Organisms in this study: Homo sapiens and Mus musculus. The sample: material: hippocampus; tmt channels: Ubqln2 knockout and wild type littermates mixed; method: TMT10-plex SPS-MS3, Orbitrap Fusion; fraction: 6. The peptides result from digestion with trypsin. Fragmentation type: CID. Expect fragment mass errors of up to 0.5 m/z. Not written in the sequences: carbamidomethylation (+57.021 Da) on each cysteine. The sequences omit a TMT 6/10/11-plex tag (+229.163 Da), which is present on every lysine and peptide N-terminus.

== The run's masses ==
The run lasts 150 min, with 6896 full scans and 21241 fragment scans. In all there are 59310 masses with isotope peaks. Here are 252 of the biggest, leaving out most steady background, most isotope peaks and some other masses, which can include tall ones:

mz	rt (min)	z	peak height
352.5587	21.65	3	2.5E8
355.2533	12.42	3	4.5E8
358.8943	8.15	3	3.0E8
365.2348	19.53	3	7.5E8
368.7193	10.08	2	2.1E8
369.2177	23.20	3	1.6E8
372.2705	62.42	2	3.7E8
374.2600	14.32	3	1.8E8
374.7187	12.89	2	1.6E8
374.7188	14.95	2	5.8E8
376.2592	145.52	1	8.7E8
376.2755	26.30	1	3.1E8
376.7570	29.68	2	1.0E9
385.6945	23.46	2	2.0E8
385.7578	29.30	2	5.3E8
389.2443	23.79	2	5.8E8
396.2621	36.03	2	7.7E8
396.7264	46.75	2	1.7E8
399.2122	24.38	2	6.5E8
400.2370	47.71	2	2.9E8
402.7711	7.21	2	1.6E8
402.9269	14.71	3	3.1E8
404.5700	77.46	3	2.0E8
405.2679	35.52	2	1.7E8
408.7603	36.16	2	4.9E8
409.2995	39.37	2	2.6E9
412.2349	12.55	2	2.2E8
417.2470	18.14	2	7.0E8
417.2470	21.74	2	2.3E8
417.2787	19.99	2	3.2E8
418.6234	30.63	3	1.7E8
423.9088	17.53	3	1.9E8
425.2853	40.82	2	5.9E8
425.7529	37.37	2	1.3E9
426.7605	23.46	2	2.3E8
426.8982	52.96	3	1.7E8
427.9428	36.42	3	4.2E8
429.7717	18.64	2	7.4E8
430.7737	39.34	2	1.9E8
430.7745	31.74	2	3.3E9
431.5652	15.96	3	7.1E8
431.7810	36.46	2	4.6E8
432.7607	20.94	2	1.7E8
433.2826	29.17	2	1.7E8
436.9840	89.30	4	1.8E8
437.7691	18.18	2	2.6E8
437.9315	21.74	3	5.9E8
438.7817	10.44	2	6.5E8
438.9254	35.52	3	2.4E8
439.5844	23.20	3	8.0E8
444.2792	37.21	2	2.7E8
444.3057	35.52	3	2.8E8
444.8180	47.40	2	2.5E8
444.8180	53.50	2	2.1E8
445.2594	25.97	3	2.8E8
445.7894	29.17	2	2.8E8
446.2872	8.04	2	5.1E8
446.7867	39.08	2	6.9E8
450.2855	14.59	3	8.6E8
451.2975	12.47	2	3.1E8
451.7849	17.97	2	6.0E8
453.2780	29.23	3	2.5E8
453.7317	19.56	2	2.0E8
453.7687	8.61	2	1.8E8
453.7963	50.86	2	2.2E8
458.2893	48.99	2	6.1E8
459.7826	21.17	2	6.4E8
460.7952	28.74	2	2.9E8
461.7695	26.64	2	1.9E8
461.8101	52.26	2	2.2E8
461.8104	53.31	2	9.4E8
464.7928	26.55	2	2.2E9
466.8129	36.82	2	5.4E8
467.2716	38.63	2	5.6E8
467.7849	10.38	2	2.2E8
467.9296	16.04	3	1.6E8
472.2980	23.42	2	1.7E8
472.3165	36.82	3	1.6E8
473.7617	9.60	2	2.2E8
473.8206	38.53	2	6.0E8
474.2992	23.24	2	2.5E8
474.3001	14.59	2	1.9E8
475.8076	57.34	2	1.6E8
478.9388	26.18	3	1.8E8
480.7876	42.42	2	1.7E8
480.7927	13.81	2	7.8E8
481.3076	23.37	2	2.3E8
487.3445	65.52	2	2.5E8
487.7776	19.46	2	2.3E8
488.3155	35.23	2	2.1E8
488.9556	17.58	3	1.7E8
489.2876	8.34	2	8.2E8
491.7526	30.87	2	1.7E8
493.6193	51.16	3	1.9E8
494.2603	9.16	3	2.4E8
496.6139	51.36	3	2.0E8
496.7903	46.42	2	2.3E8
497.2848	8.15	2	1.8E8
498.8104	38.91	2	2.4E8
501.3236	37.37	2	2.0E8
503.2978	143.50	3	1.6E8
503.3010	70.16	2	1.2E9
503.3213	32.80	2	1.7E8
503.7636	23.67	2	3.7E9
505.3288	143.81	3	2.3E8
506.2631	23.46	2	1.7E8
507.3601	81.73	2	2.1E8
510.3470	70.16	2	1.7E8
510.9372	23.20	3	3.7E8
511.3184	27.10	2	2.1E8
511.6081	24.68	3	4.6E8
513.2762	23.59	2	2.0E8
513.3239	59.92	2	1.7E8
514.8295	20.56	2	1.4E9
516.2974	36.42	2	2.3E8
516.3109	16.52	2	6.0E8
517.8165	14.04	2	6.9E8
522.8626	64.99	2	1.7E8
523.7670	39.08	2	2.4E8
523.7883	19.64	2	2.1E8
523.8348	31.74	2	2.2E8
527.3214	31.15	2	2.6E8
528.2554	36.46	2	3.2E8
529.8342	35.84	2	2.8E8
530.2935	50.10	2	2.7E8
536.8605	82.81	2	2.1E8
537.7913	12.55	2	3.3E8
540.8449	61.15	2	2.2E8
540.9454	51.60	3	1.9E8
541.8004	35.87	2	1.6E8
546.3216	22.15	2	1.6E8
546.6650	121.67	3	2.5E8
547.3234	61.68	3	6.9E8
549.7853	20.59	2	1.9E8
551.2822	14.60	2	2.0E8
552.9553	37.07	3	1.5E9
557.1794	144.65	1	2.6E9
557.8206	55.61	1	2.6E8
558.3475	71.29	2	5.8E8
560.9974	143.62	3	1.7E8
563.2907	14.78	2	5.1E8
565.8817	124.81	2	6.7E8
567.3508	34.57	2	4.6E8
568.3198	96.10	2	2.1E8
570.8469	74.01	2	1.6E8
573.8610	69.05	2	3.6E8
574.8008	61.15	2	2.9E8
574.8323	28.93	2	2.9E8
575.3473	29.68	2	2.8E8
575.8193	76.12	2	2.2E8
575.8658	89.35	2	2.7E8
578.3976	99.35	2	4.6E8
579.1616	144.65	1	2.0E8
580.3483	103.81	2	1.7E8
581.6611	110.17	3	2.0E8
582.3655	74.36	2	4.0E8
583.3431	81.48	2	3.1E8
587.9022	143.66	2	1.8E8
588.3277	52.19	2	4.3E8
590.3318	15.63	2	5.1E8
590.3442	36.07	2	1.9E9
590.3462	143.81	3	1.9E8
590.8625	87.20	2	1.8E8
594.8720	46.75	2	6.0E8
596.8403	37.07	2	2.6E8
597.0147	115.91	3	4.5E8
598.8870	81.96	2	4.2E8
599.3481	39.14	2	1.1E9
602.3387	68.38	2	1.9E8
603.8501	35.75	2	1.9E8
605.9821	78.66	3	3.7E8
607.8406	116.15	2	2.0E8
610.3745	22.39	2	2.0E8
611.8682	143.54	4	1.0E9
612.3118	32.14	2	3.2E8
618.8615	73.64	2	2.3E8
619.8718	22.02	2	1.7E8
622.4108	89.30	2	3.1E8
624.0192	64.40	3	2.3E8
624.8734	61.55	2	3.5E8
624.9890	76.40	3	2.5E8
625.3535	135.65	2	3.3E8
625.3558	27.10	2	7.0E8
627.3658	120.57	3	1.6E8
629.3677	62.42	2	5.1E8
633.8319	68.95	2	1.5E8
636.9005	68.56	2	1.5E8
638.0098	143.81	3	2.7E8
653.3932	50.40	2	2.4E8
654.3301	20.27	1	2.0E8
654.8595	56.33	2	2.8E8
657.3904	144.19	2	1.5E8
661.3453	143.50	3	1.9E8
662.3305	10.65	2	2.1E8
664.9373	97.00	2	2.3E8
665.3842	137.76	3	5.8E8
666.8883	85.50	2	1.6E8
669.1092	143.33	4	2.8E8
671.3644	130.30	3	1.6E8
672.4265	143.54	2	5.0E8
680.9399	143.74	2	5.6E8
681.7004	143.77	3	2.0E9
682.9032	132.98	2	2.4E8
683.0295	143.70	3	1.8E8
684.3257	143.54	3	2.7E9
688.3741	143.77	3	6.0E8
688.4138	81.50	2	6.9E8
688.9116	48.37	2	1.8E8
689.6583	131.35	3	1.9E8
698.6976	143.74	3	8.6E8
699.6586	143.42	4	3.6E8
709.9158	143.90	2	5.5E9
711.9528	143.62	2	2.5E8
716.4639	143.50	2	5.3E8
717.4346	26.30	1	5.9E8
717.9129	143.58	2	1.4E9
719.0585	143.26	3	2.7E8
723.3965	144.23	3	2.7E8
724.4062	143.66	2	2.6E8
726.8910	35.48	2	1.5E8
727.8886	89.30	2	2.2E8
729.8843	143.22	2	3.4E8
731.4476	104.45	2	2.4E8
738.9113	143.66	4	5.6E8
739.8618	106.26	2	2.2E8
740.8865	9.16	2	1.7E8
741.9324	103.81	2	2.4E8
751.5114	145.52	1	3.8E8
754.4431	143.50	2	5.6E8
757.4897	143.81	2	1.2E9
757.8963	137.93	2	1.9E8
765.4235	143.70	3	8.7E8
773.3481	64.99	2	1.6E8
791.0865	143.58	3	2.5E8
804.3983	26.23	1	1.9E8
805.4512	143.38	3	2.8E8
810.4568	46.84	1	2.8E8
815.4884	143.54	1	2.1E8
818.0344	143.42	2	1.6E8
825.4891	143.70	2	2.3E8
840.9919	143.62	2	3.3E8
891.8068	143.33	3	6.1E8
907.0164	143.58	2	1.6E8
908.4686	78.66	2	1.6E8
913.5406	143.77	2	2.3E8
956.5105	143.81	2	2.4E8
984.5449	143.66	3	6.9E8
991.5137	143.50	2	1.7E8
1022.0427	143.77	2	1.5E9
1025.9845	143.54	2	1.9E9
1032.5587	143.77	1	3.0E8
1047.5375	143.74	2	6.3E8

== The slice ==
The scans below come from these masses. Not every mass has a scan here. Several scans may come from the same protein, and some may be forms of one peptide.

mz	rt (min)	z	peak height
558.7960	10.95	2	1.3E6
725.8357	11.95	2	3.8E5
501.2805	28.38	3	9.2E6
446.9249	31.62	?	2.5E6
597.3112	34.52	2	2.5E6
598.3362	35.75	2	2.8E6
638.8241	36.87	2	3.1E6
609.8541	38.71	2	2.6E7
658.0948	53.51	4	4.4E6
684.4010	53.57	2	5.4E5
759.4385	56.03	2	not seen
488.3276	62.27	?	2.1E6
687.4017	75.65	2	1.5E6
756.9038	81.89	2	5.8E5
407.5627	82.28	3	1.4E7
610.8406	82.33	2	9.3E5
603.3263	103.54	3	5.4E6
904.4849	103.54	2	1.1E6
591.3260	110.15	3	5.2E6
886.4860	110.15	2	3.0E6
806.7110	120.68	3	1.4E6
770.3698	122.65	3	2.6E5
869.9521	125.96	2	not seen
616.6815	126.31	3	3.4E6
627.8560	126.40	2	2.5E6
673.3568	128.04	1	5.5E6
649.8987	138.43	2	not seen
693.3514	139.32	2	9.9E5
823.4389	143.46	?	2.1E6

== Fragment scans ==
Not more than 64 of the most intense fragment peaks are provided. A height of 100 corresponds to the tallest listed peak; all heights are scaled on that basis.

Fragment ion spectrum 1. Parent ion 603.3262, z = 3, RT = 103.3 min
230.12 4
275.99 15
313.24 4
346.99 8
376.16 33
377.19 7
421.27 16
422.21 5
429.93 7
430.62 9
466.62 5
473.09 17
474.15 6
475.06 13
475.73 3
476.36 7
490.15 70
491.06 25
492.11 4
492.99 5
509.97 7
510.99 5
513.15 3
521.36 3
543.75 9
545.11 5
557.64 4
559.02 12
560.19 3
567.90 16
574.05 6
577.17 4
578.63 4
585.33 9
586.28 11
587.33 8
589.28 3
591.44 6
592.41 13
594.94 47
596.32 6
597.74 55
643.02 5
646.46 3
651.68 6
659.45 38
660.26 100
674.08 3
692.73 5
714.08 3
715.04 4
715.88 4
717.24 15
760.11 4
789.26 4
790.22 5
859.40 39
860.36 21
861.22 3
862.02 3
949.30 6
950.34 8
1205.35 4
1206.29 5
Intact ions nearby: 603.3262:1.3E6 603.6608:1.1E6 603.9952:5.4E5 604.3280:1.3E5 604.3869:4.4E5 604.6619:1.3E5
Plausible peptides:
#1 SDLNTVCDALNK - 0.99
Fragment annotation: 376.16: y1; 377.19: y1 iso1; 421.27: b6-H2O^2; 430.62: b6^2; 473.09: y2-NH3; 474.15: y2-NH3 iso1; 475.06: y6^2; 490.15: y2; 491.06: y2 iso1; 545.11: b3; 559.02: b8-H2O^2; 567.90: b8^2; 585.33: y3-H2O; 586.28: y3-NH3; 660.26: b10^2; 717.24: b11^2; 789.26: y5; 859.40: b6; 860.36: b6 iso1; 949.30: y6; 1205.35: b9

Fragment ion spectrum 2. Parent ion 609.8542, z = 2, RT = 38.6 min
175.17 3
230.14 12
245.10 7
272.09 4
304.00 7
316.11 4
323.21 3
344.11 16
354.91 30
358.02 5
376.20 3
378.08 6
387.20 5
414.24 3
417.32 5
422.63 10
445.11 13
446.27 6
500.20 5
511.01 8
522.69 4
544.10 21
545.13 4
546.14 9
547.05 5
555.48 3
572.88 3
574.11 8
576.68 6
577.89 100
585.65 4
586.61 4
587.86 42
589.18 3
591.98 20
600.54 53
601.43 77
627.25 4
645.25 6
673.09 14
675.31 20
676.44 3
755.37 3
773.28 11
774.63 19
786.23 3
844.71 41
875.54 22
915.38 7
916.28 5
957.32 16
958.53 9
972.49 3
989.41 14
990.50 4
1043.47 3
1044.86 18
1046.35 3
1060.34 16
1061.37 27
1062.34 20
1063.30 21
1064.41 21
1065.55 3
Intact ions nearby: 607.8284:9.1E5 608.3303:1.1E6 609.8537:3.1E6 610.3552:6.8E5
Plausible peptides:
#1 NTVTQALSR - 0.99
Fragment annotation: 175.17: y1; 245.10: y2-NH3; 316.11: a1; 344.11: b1; 417.32: a2; 445.11: b2; 544.10: b3; 545.13: b3 iso1; 574.11: y5; 600.54: prec-H2O^2; 627.25: b4-H2O; 645.25: b4; 675.31: y6; 676.44: y6 iso1; 755.37: b5-H2O; 773.28: b5; 875.54: y8; 957.32: b7

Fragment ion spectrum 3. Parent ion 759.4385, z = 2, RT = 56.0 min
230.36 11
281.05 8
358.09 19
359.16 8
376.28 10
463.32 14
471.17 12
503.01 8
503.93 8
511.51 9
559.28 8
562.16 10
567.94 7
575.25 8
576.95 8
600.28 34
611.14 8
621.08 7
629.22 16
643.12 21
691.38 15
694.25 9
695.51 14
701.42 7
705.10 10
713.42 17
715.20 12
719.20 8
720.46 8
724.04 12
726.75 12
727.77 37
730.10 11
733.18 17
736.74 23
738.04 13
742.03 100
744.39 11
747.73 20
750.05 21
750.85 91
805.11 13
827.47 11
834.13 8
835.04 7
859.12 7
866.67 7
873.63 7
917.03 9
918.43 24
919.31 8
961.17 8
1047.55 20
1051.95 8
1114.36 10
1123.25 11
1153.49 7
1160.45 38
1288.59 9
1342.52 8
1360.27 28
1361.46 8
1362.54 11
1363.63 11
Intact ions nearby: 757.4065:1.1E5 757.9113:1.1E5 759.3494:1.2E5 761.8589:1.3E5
Plausible peptides:
#1 QIEINNNSK - 0.50
#2 QLEINNNSK - 0.50
Leucine and isoleucine cannot be told apart here.
Fragment annotation for the leading candidate: 358.09: b1; 376.28: y1; 463.32: y2; 471.17: b2; 559.28: y3-H2O; 600.28: b3; 691.38: y4; 713.42: b4; 750.85: prec-H2O^2; 827.47: b5; 918.43: y6; 919.31: y6 iso1; 1047.55: y7; 1160.45: y8

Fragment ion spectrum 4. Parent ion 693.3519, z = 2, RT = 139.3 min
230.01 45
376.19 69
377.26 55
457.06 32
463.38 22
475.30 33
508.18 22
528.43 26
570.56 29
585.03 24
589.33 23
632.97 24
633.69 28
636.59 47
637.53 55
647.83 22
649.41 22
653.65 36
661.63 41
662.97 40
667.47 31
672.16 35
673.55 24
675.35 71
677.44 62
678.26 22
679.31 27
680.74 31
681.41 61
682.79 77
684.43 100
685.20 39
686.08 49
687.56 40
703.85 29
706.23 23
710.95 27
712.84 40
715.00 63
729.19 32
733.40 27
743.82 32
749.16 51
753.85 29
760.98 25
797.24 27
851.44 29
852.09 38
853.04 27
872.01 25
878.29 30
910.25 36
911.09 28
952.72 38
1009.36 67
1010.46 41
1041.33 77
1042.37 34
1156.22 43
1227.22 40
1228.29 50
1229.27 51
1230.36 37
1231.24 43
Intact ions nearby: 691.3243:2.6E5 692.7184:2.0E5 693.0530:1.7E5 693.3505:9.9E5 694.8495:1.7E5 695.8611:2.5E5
Plausible peptides:
#1 FMECLMIGR - 0.99
Fragment annotation: 508.18: b2; 589.33: y5; 684.43: prec-H2O^2; 749.16: y6; 797.24: b4; 878.29: y7; 910.25: b5; 1009.36: y8; 1010.46: y8 iso1; 1041.33: b6; 1042.37: b6 iso1

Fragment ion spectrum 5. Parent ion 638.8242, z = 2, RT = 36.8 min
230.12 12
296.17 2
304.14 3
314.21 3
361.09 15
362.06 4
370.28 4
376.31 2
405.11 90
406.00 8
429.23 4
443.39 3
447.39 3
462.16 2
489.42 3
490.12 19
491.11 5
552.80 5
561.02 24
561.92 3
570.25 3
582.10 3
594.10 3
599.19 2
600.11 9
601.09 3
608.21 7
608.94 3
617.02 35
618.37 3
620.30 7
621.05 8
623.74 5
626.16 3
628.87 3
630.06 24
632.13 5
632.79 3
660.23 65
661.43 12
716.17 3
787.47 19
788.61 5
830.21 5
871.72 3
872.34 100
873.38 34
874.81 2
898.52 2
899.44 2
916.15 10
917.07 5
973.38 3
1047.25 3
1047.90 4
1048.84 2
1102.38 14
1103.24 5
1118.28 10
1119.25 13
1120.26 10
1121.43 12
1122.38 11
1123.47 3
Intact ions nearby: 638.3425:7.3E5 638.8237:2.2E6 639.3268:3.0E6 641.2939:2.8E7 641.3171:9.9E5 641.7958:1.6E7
Plausible peptides:
#1 MEAVPDTER - 0.99
Fragment annotation: 304.14: y2; 361.09: b1; 362.06: b1 iso1; 405.11: y3; 406.00: y3 iso1; 462.16: a2; 490.12: b2; 491.11: b2 iso1; 561.02: b3; 561.92: b3 iso1; 599.19: y5-H2O; 600.11: y5-NH3; 601.09: y5-NH3 iso1; 617.02: y5; 660.23: b4; 661.43: b4 iso1; 716.17: y6; 787.47: y7; 788.61: y7 iso1; 872.34: b6; 873.38: b6 iso1; 916.15: y8; 917.07: y8 iso1; 973.38: b7; 1102.38: b8; 1103.24: b8 iso1

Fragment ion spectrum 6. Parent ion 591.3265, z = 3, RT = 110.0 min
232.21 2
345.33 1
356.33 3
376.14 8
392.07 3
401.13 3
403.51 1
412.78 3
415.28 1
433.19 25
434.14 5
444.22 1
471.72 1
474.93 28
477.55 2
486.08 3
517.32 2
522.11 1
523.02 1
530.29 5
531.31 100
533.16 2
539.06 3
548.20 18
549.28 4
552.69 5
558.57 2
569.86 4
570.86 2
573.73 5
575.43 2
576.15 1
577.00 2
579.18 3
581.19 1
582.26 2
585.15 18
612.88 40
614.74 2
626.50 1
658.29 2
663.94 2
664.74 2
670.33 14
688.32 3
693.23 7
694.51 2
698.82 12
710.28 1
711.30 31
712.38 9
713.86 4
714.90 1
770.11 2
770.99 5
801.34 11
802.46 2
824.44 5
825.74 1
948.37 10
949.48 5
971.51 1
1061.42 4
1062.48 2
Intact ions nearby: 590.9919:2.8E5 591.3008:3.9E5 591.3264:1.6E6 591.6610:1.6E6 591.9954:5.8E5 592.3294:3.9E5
Plausible peptides:
#1 SADGQIFIYDGK - 0.99
Fragment annotation: 376.14: y1; 392.07: b6-H2O^2; 401.13: b6^2; 412.78: y5^2; 433.19: y2; 434.14: y2 iso1; 474.93: b7^2; 530.29: y3-H2O; 531.31: b8^2; 548.20: y3; 549.28: y3 iso1; 585.15: prec-H2O^3; 612.88: b9^2; 670.33: b10^2 or b5-H2O; 688.32: b5; 698.82: b11^2; 711.30: y4; 712.38: y4 iso1; 801.34: b6; 802.46: b6 iso1; 824.44: y5; 948.37: b7; 949.48: b7 iso1; 1061.42: b8; 1062.48: b8 iso1

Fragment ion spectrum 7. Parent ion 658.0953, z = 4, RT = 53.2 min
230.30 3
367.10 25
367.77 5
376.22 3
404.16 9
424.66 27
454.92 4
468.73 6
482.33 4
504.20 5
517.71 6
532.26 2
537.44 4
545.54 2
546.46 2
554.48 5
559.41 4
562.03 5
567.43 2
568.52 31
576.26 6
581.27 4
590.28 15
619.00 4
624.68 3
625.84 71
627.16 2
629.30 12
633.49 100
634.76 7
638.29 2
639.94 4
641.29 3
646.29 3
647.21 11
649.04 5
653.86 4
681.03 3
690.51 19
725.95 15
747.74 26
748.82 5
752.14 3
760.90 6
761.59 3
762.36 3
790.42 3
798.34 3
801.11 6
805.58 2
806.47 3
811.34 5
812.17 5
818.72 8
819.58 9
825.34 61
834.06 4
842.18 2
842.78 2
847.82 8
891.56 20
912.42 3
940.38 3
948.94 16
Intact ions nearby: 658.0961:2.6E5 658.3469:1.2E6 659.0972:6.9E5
Plausible peptides:
#1 YREEEATAAEDTADDKK - 0.99
Fragment annotation: 376.22: y1; 404.16: b4^2; 424.66: y3^2; 568.52: y6^2; 590.28: b8^2; 625.84: b9^2; 690.51: b10^2 or y8^2; 725.95: y9^2; 747.74: b11^2; 761.59: y10^2; 825.34: b13-H2O^2 or b13-NH3^2; 891.56: b14^2; 948.94: b15^2

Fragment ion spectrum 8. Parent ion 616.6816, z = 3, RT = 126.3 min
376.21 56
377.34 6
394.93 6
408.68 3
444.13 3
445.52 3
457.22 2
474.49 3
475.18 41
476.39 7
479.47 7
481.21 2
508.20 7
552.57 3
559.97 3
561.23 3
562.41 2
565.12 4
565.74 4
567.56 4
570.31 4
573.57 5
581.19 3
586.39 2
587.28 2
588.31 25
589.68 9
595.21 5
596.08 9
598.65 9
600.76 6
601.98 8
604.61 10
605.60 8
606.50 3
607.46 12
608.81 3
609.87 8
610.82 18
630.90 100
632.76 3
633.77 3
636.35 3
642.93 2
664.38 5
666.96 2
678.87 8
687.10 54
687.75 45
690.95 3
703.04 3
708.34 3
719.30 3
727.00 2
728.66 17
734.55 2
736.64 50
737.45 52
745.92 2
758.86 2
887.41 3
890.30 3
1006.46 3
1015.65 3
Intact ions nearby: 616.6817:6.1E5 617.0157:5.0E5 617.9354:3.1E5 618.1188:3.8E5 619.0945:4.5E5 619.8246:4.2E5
Plausible peptides:
#1 DSGVDIAAGNMLVK - 0.99
Fragment annotation: 376.21: y1; 377.34: y1 iso1; 475.18: y2; 588.31: y3 or b4; 610.82: prec-H2O^3; 630.90: y10^2 or b11^2; 687.10: b12^2; 719.30: y4; 736.64: b13^2; 887.41: b7

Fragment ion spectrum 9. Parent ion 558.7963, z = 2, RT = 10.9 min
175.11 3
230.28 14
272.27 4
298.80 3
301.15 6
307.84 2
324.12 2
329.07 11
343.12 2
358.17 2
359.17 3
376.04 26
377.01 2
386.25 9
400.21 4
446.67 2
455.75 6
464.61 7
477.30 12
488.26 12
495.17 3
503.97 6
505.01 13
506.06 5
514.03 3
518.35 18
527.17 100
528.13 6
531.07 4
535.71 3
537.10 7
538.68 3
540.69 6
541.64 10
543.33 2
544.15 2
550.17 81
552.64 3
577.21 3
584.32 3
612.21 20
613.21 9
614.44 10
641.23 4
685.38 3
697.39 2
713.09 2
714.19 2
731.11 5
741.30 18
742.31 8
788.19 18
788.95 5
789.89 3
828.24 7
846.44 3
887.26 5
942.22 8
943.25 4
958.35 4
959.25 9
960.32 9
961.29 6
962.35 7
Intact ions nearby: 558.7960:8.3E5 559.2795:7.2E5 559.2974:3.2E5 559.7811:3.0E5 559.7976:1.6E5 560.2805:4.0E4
Plausible peptides:
#1 VGPEESNR - 0.98
Fragment annotation: 175.11: y1; 301.15: a1; 329.07: b1; 376.04: y3; 377.01: y3 iso1; 386.25: b2; 505.01: y4; 506.06: y4 iso1; 612.21: b4; 613.21: b4 iso1; 713.09: y6-H2O; 731.11: y6; 741.30: b5; 742.31: b5 iso1; 788.19: y7; 828.24: b6; 942.22: b7; 943.25: b7 iso1

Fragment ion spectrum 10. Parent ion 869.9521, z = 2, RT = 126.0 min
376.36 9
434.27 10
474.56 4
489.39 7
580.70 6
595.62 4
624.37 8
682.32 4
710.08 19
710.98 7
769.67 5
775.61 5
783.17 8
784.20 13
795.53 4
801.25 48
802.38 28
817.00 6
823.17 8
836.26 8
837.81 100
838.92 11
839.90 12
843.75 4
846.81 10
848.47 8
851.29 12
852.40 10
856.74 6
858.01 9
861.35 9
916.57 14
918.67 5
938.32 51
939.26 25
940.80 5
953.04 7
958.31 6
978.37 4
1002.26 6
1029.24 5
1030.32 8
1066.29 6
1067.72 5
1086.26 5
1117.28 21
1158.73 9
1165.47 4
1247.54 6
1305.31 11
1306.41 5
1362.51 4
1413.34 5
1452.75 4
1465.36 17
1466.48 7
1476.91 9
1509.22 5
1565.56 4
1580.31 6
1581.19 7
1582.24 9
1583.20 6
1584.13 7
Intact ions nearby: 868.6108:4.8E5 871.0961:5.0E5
Plausible peptides:
#1 GFFEIDQVNGEVR - 0.99
Fragment annotation: 434.27: b2; 682.32: a4; 710.08: b4; 710.98: b4 iso1; 783.17: y7-H2O; 784.20: y7-NH3; 801.25: y7; 802.38: y7 iso1; 823.17: b5; 916.57: y8; 938.32: b6; 939.26: b6 iso1; 1029.24: y9; 1066.29: b7; 1165.47: b8; 1305.31: y11; 1306.41: y11 iso1; 1452.75: y12; 1465.36: b11; 1466.48: b11 iso1

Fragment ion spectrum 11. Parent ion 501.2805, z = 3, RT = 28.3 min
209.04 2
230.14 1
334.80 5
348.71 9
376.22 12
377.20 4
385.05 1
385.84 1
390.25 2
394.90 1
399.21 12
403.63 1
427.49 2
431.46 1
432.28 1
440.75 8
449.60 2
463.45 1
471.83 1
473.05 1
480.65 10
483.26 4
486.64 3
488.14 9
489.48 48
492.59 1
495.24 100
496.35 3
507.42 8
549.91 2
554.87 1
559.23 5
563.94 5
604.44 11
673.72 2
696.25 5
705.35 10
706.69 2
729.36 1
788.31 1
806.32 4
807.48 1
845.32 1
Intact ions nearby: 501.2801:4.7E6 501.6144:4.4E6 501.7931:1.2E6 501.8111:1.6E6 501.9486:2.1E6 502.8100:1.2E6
Plausible peptides:
#1 EEAHTTDLK - 0.99
Fragment annotation: 348.71: b4^2; 376.22: y1; 377.20: y1 iso1; 399.21: b5^2; 440.75: b6-H2O^2; 488.14: b2; 489.48: y2; 495.24: prec-H2O^3; 507.42: b7^2; 559.23: b3; 604.44: y3; 696.25: b4; 705.35: y4; 806.32: y5; 807.48: y5 iso1

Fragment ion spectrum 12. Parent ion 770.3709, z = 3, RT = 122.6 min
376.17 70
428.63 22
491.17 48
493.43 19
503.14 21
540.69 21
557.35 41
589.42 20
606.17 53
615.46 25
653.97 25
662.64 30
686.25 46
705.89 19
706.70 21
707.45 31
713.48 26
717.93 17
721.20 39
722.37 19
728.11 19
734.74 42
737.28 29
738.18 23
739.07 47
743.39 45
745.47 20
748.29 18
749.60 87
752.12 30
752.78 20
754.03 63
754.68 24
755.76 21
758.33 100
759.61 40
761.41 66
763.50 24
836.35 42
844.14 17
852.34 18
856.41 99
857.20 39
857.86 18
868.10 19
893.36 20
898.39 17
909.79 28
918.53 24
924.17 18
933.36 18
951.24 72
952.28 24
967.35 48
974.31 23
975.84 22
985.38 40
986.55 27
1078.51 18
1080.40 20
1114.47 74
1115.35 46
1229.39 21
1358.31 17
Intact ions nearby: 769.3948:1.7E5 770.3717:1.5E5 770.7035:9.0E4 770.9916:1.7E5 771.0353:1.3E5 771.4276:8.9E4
Plausible peptides:
#1 LTLEGLEEDEDDDDDK - 0.99
Fragment annotation: 376.17: y1; 491.17: y2; 540.69: y7^2; 557.35: b3; 606.17: y3; 615.46: b9^2; 662.64: y9^2; 686.25: b4; 721.20: y4; 722.37: y4 iso1; 737.28: b11^2; 743.39: b5; 836.35: y5; 852.34: b13^2; 856.41: b6; 909.79: b14^2; 933.36: y14^2 or y6-H2O; 951.24: y6; 952.28: y6 iso1; 967.35: b15^2; 985.38: b7; 986.55: b7 iso1; 1080.40: y7; 1114.47: b8; 1115.35: b8 iso1; 1229.39: b9

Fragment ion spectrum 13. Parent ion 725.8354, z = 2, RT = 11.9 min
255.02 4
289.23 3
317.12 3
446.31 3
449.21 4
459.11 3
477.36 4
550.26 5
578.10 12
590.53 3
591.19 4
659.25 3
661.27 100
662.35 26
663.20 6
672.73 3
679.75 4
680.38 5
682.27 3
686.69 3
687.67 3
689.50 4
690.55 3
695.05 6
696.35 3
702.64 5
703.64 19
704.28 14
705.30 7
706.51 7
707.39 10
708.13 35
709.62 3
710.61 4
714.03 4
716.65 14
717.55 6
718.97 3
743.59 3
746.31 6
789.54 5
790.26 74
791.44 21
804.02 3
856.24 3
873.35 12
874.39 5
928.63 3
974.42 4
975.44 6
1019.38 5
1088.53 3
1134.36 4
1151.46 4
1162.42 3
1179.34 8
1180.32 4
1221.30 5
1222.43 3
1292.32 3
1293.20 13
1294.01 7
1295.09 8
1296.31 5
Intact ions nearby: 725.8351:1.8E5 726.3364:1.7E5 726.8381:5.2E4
Plausible peptides:
#1 SCTPDTQCPR - 0.99
Fragment annotation: 255.02: y2-NH3; 289.23: a1; 317.12: b1; 449.21: a2; 459.11: b2-H2O; 550.26: a3; 578.10: b3; 661.27: y5; 662.35: y5 iso1; 716.65: prec-H2O^2; 790.26: b5; 791.44: b5 iso1; 856.24: y7-NH3; 873.35: y7; 874.39: y7 iso1; 974.42: y8; 1019.38: b7; 1134.36: y9; 1151.46: a8; 1162.42: b8-NH3; 1179.34: b8; 1180.32: b8 iso1

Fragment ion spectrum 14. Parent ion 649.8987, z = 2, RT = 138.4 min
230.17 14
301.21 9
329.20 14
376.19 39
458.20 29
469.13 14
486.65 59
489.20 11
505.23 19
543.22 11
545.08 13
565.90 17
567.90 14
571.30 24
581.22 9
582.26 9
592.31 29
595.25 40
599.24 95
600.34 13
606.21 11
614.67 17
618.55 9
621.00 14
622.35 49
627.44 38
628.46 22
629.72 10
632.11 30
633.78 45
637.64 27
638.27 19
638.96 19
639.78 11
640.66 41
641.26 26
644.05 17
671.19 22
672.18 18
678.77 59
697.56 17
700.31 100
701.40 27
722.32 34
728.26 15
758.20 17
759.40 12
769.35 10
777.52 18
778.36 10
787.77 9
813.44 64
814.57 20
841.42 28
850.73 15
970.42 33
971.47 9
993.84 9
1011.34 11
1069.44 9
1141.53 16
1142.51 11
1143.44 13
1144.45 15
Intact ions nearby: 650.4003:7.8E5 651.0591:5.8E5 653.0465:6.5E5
Plausible peptides:
#1 VELEIPTIR - 0.99
Fragment annotation: 301.21: a1; 329.20: b1; 458.20: b2; 543.22: a3; 571.30: b3; 599.24: y5; 600.34: y5 iso1; 640.66: prec-H2O^2; 700.31: b4; 701.40: b4 iso1; 728.26: y6; 813.44: b5; 814.57: b5 iso1; 841.42: y7; 970.42: y8; 971.47: y8 iso1

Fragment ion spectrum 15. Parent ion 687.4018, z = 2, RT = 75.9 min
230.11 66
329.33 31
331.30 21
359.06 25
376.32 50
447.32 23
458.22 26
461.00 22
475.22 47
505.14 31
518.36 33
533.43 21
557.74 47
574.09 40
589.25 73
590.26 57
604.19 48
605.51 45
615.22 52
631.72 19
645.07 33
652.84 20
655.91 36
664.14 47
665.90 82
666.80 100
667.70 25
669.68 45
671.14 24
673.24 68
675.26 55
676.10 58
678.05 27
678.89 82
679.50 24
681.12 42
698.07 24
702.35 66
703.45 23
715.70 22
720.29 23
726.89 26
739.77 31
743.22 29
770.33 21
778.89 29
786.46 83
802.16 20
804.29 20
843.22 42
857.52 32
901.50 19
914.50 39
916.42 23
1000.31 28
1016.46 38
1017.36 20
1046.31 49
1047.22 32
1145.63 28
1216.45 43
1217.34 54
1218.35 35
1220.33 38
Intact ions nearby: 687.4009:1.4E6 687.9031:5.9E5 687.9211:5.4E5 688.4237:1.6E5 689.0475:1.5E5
Plausible peptides:
#1 VEITAVATQGR - 0.90
Fragment annotation: 329.33: b1; 458.22: b2; 461.00: y4; 702.35: y7; 703.45: y7 iso1; 743.22: b5; 916.42: y9

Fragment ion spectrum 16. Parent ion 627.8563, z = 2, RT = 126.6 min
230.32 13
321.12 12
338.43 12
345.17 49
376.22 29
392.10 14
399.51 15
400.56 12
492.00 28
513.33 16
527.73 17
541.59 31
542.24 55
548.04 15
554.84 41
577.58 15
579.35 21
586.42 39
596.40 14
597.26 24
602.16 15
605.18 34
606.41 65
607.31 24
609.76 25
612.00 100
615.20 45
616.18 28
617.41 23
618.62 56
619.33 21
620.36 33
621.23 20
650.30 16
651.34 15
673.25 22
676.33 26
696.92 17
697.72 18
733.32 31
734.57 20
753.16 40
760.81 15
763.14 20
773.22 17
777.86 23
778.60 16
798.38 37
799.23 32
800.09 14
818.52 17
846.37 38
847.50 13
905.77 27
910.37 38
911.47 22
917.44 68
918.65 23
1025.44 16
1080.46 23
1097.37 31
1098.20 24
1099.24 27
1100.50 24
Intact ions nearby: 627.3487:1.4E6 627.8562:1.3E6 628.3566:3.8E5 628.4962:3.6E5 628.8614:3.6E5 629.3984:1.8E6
Plausible peptides:
#1 DFLAGLAYR - 0.99
Fragment annotation: 345.17: b1; 392.10: y3-NH3; 579.35: y5; 605.18: b3; 618.62: prec-H2O^2; 650.30: y6; 676.33: b4; 733.32: b5; 846.37: b6; 847.50: b6 iso1; 910.37: y8; 911.47: y8 iso1; 917.44: b7; 1080.46: b8

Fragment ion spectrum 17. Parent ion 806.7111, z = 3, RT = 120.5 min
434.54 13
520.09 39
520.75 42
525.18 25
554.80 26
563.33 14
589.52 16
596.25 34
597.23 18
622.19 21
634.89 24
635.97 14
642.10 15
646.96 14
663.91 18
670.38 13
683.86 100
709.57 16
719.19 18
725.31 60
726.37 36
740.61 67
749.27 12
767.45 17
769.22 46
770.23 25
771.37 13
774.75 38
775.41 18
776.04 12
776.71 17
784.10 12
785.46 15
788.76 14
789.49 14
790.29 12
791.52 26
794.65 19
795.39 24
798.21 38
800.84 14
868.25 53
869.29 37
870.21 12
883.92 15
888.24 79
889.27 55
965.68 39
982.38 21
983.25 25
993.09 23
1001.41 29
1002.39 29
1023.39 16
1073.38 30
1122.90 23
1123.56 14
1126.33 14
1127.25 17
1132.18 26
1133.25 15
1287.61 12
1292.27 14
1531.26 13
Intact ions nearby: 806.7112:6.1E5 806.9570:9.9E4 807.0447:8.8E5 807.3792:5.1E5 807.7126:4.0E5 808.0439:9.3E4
Plausible peptides:
#1 DYNFVNGSCMLYEANHVR - 0.99
Fragment annotation: 525.18: y4; 596.25: y5; 597.23: y5 iso1; 622.19: b3; 634.89: b9-H2O^2; 646.96: y10^2; 719.19: y12^2; 725.31: y6; 726.37: y6 iso1; 769.22: b4; 770.23: b4 iso1; 776.04: y13^2; 800.84: prec-H2O^3; 868.25: b5; 869.29: b5 iso1; 888.24: y7; 889.27: y7 iso1; 982.38: b6; 1001.41: y8; 1073.38: b16^2; 1122.90: b17^2; 1126.33: b8

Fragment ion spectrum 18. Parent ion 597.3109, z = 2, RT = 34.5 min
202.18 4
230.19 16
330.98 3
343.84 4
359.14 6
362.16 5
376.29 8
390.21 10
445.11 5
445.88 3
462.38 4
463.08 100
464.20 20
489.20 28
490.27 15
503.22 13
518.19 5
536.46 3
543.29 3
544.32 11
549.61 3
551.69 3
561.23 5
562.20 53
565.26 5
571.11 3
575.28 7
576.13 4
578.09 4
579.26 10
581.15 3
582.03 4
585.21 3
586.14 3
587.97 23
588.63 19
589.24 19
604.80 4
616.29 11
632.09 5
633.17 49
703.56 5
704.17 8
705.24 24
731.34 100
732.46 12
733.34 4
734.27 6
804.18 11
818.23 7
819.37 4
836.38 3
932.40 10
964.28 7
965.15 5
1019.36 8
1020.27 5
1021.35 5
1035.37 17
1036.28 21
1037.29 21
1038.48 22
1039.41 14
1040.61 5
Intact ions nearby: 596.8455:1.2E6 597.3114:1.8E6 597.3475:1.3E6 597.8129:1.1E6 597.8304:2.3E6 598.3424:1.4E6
Plausible peptides:
#1 CLLDSNSR - 0.99
Fragment annotation: 359.14: y3-NH3; 362.16: a1; 390.21: b1; 445.11: y4-H2O; 463.08: y4; 464.20: y4 iso1; 503.22: b2; 561.23: y5-NH3; 589.24: prec-NH3^2; 616.29: b3; 731.34: b4; 732.46: b4 iso1; 818.23: b5; 819.37: b5 iso1; 932.40: b6; 1019.36: b7; 1020.27: b7 iso1

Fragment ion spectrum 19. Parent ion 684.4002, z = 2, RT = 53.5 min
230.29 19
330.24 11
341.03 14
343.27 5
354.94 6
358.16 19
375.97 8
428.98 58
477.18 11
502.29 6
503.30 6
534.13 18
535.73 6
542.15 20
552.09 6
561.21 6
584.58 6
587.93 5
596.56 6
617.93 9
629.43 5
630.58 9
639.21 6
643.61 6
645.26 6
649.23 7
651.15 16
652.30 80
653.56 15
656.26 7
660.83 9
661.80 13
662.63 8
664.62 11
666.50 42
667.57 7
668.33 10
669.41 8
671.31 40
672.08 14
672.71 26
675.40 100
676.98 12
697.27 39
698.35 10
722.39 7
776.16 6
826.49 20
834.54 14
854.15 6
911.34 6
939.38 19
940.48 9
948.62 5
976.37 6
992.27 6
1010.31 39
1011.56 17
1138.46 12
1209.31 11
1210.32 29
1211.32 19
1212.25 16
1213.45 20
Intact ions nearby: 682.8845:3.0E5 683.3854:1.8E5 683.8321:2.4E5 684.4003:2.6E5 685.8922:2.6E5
Plausible peptides:
#1 QALEYGTK - 0.99
Fragment annotation: 330.24: a1; 358.16: b1 or y1-H2O; 375.97: y1; 428.98: b2; 477.18: y2; 534.13: y3; 542.15: b3; 671.31: b4; 675.40: prec-H2O^2; 697.27: y4; 698.35: y4 iso1; 826.49: y5; 834.54: b5; 939.38: y6; 940.48: y6 iso1; 1010.31: y7

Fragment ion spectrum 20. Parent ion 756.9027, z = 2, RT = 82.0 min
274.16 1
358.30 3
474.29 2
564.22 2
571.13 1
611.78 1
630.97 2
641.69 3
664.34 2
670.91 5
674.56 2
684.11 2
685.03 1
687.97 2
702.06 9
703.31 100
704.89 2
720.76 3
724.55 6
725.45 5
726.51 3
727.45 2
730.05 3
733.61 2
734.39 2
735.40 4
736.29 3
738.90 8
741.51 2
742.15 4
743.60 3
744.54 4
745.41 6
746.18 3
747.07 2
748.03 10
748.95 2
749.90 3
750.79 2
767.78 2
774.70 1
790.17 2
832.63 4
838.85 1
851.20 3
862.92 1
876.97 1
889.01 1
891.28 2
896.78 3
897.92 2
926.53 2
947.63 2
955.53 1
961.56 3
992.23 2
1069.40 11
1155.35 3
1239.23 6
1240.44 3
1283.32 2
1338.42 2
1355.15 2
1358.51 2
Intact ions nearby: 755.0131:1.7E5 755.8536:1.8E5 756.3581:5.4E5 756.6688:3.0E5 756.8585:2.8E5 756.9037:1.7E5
Plausible peptides:
#1 QYTFGVGGAEVR - 0.90
Fragment annotation: 358.30: b1; 741.51: a4; 748.03: prec-H2O^2

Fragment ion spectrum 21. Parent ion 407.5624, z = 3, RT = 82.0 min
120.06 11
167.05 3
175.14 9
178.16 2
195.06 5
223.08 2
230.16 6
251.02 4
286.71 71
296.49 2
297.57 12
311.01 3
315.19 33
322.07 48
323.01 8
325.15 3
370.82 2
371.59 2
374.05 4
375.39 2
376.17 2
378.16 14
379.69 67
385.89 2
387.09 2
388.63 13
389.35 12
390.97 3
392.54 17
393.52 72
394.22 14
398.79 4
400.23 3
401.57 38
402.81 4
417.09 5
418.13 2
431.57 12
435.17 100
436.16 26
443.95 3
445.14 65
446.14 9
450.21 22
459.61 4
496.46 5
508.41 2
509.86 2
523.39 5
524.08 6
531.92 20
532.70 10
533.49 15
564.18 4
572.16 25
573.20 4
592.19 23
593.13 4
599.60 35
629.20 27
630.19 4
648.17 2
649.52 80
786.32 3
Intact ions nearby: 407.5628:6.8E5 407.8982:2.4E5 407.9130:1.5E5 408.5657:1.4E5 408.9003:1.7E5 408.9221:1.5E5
Plausible peptides:
#1 SGAFGHLFR - 0.99
Fragment annotation: 120.06: F immonium; 175.14: y1; 286.71: y4^2; 315.19: y5^2; 322.07: y2; 325.15: b5^2; 374.05: b2; 388.63: y6^2; 393.52: b6^2; 401.57: prec-H2O^3; 435.17: y3; 436.16: y3 iso1; 445.14: b3; 446.14: b3 iso1; 450.21: b7^2; 572.16: y4; 573.20: y4 iso1; 592.19: b4; 593.13: b4 iso1; 629.20: y5; 630.19: y5 iso1; 786.32: b6

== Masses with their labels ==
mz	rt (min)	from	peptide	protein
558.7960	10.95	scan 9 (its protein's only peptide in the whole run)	VGPEESNR	Myrip (rests on one peptide)
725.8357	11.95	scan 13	SCTPDTQCPR	Ube2o
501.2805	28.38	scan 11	EEAHTTDLK	Cttnbp2
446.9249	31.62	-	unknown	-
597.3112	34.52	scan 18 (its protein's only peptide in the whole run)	CLLDSNSR	Tubgcp3 (rests on one peptide)
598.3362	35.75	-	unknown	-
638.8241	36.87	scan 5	MEAVPDTER	Ube2o
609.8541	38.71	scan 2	NTVTQALSR	Cttnbp2
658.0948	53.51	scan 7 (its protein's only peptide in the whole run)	YREEEATAAEDTADDKK	Ctnnbl1 (rests on one peptide)
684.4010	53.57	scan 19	QALEYGTK	Suclg1
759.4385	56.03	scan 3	QIEINNNSK (I or L uncertain)	Cttnbp2
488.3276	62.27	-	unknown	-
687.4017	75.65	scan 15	VEITAVATQGR	Cntnap5a (or a close relative)
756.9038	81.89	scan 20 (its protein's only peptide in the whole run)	QYTFGVGGAEVR	Crp (rests on one peptide)
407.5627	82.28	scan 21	SGAFGHLFR	Tubb3
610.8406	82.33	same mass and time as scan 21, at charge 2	SGAFGHLFR	Tubb3
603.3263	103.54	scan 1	SDLNTVCDALNK	Tph2
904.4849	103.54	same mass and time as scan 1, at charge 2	SDLNTVCDALNK	Tph2
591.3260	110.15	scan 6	SADGQIFIYDGK	Wdr1
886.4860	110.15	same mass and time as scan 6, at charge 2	SADGQIFIYDGK	Wdr1
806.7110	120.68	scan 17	DYNFVNGSCMLYEANHVR	Dhdh
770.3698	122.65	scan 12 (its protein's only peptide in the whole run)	LTLEGLEEDEDDDDDK	Gpcpd1 (rests on one peptide)
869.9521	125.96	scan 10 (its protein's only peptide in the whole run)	GFFEIDQVNGEVR	Pcdh19 (rests on one peptide)
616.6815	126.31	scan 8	DSGVDIAAGNMLVK	Gart
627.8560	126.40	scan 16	DFLAGLAYR	Tph2
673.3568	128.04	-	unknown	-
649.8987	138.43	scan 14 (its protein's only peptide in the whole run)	VELEIPTIR	Fcrl2 (rests on one peptide)
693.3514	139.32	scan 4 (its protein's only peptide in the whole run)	FMECLMIGR	Ints3 (rests on one peptide)
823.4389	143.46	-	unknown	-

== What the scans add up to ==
- Scans 1 and 16: 2 peptides of Tryptophan 5-hydroxylase 2 (Tph2, Q8CGV2). These scans cover residues 284-292 and 470-481 of its 488 residues.
- Scans 2, 3 and 11: 3 peptides of Cortactin-binding protein 2 (Cttnbp2, B9EJA2). These scans cover residues 247-255, 487-495 and 1623-1631 of its 1648 residues.
- Scans 5 and 13: 2 peptides of (E3-independent) E2 ubiquitin-conjugating enzyme UBE2O (Ube2o, Q6ZPJ3). These scans cover residues 394-403 and 876-884 of its 1288 residues.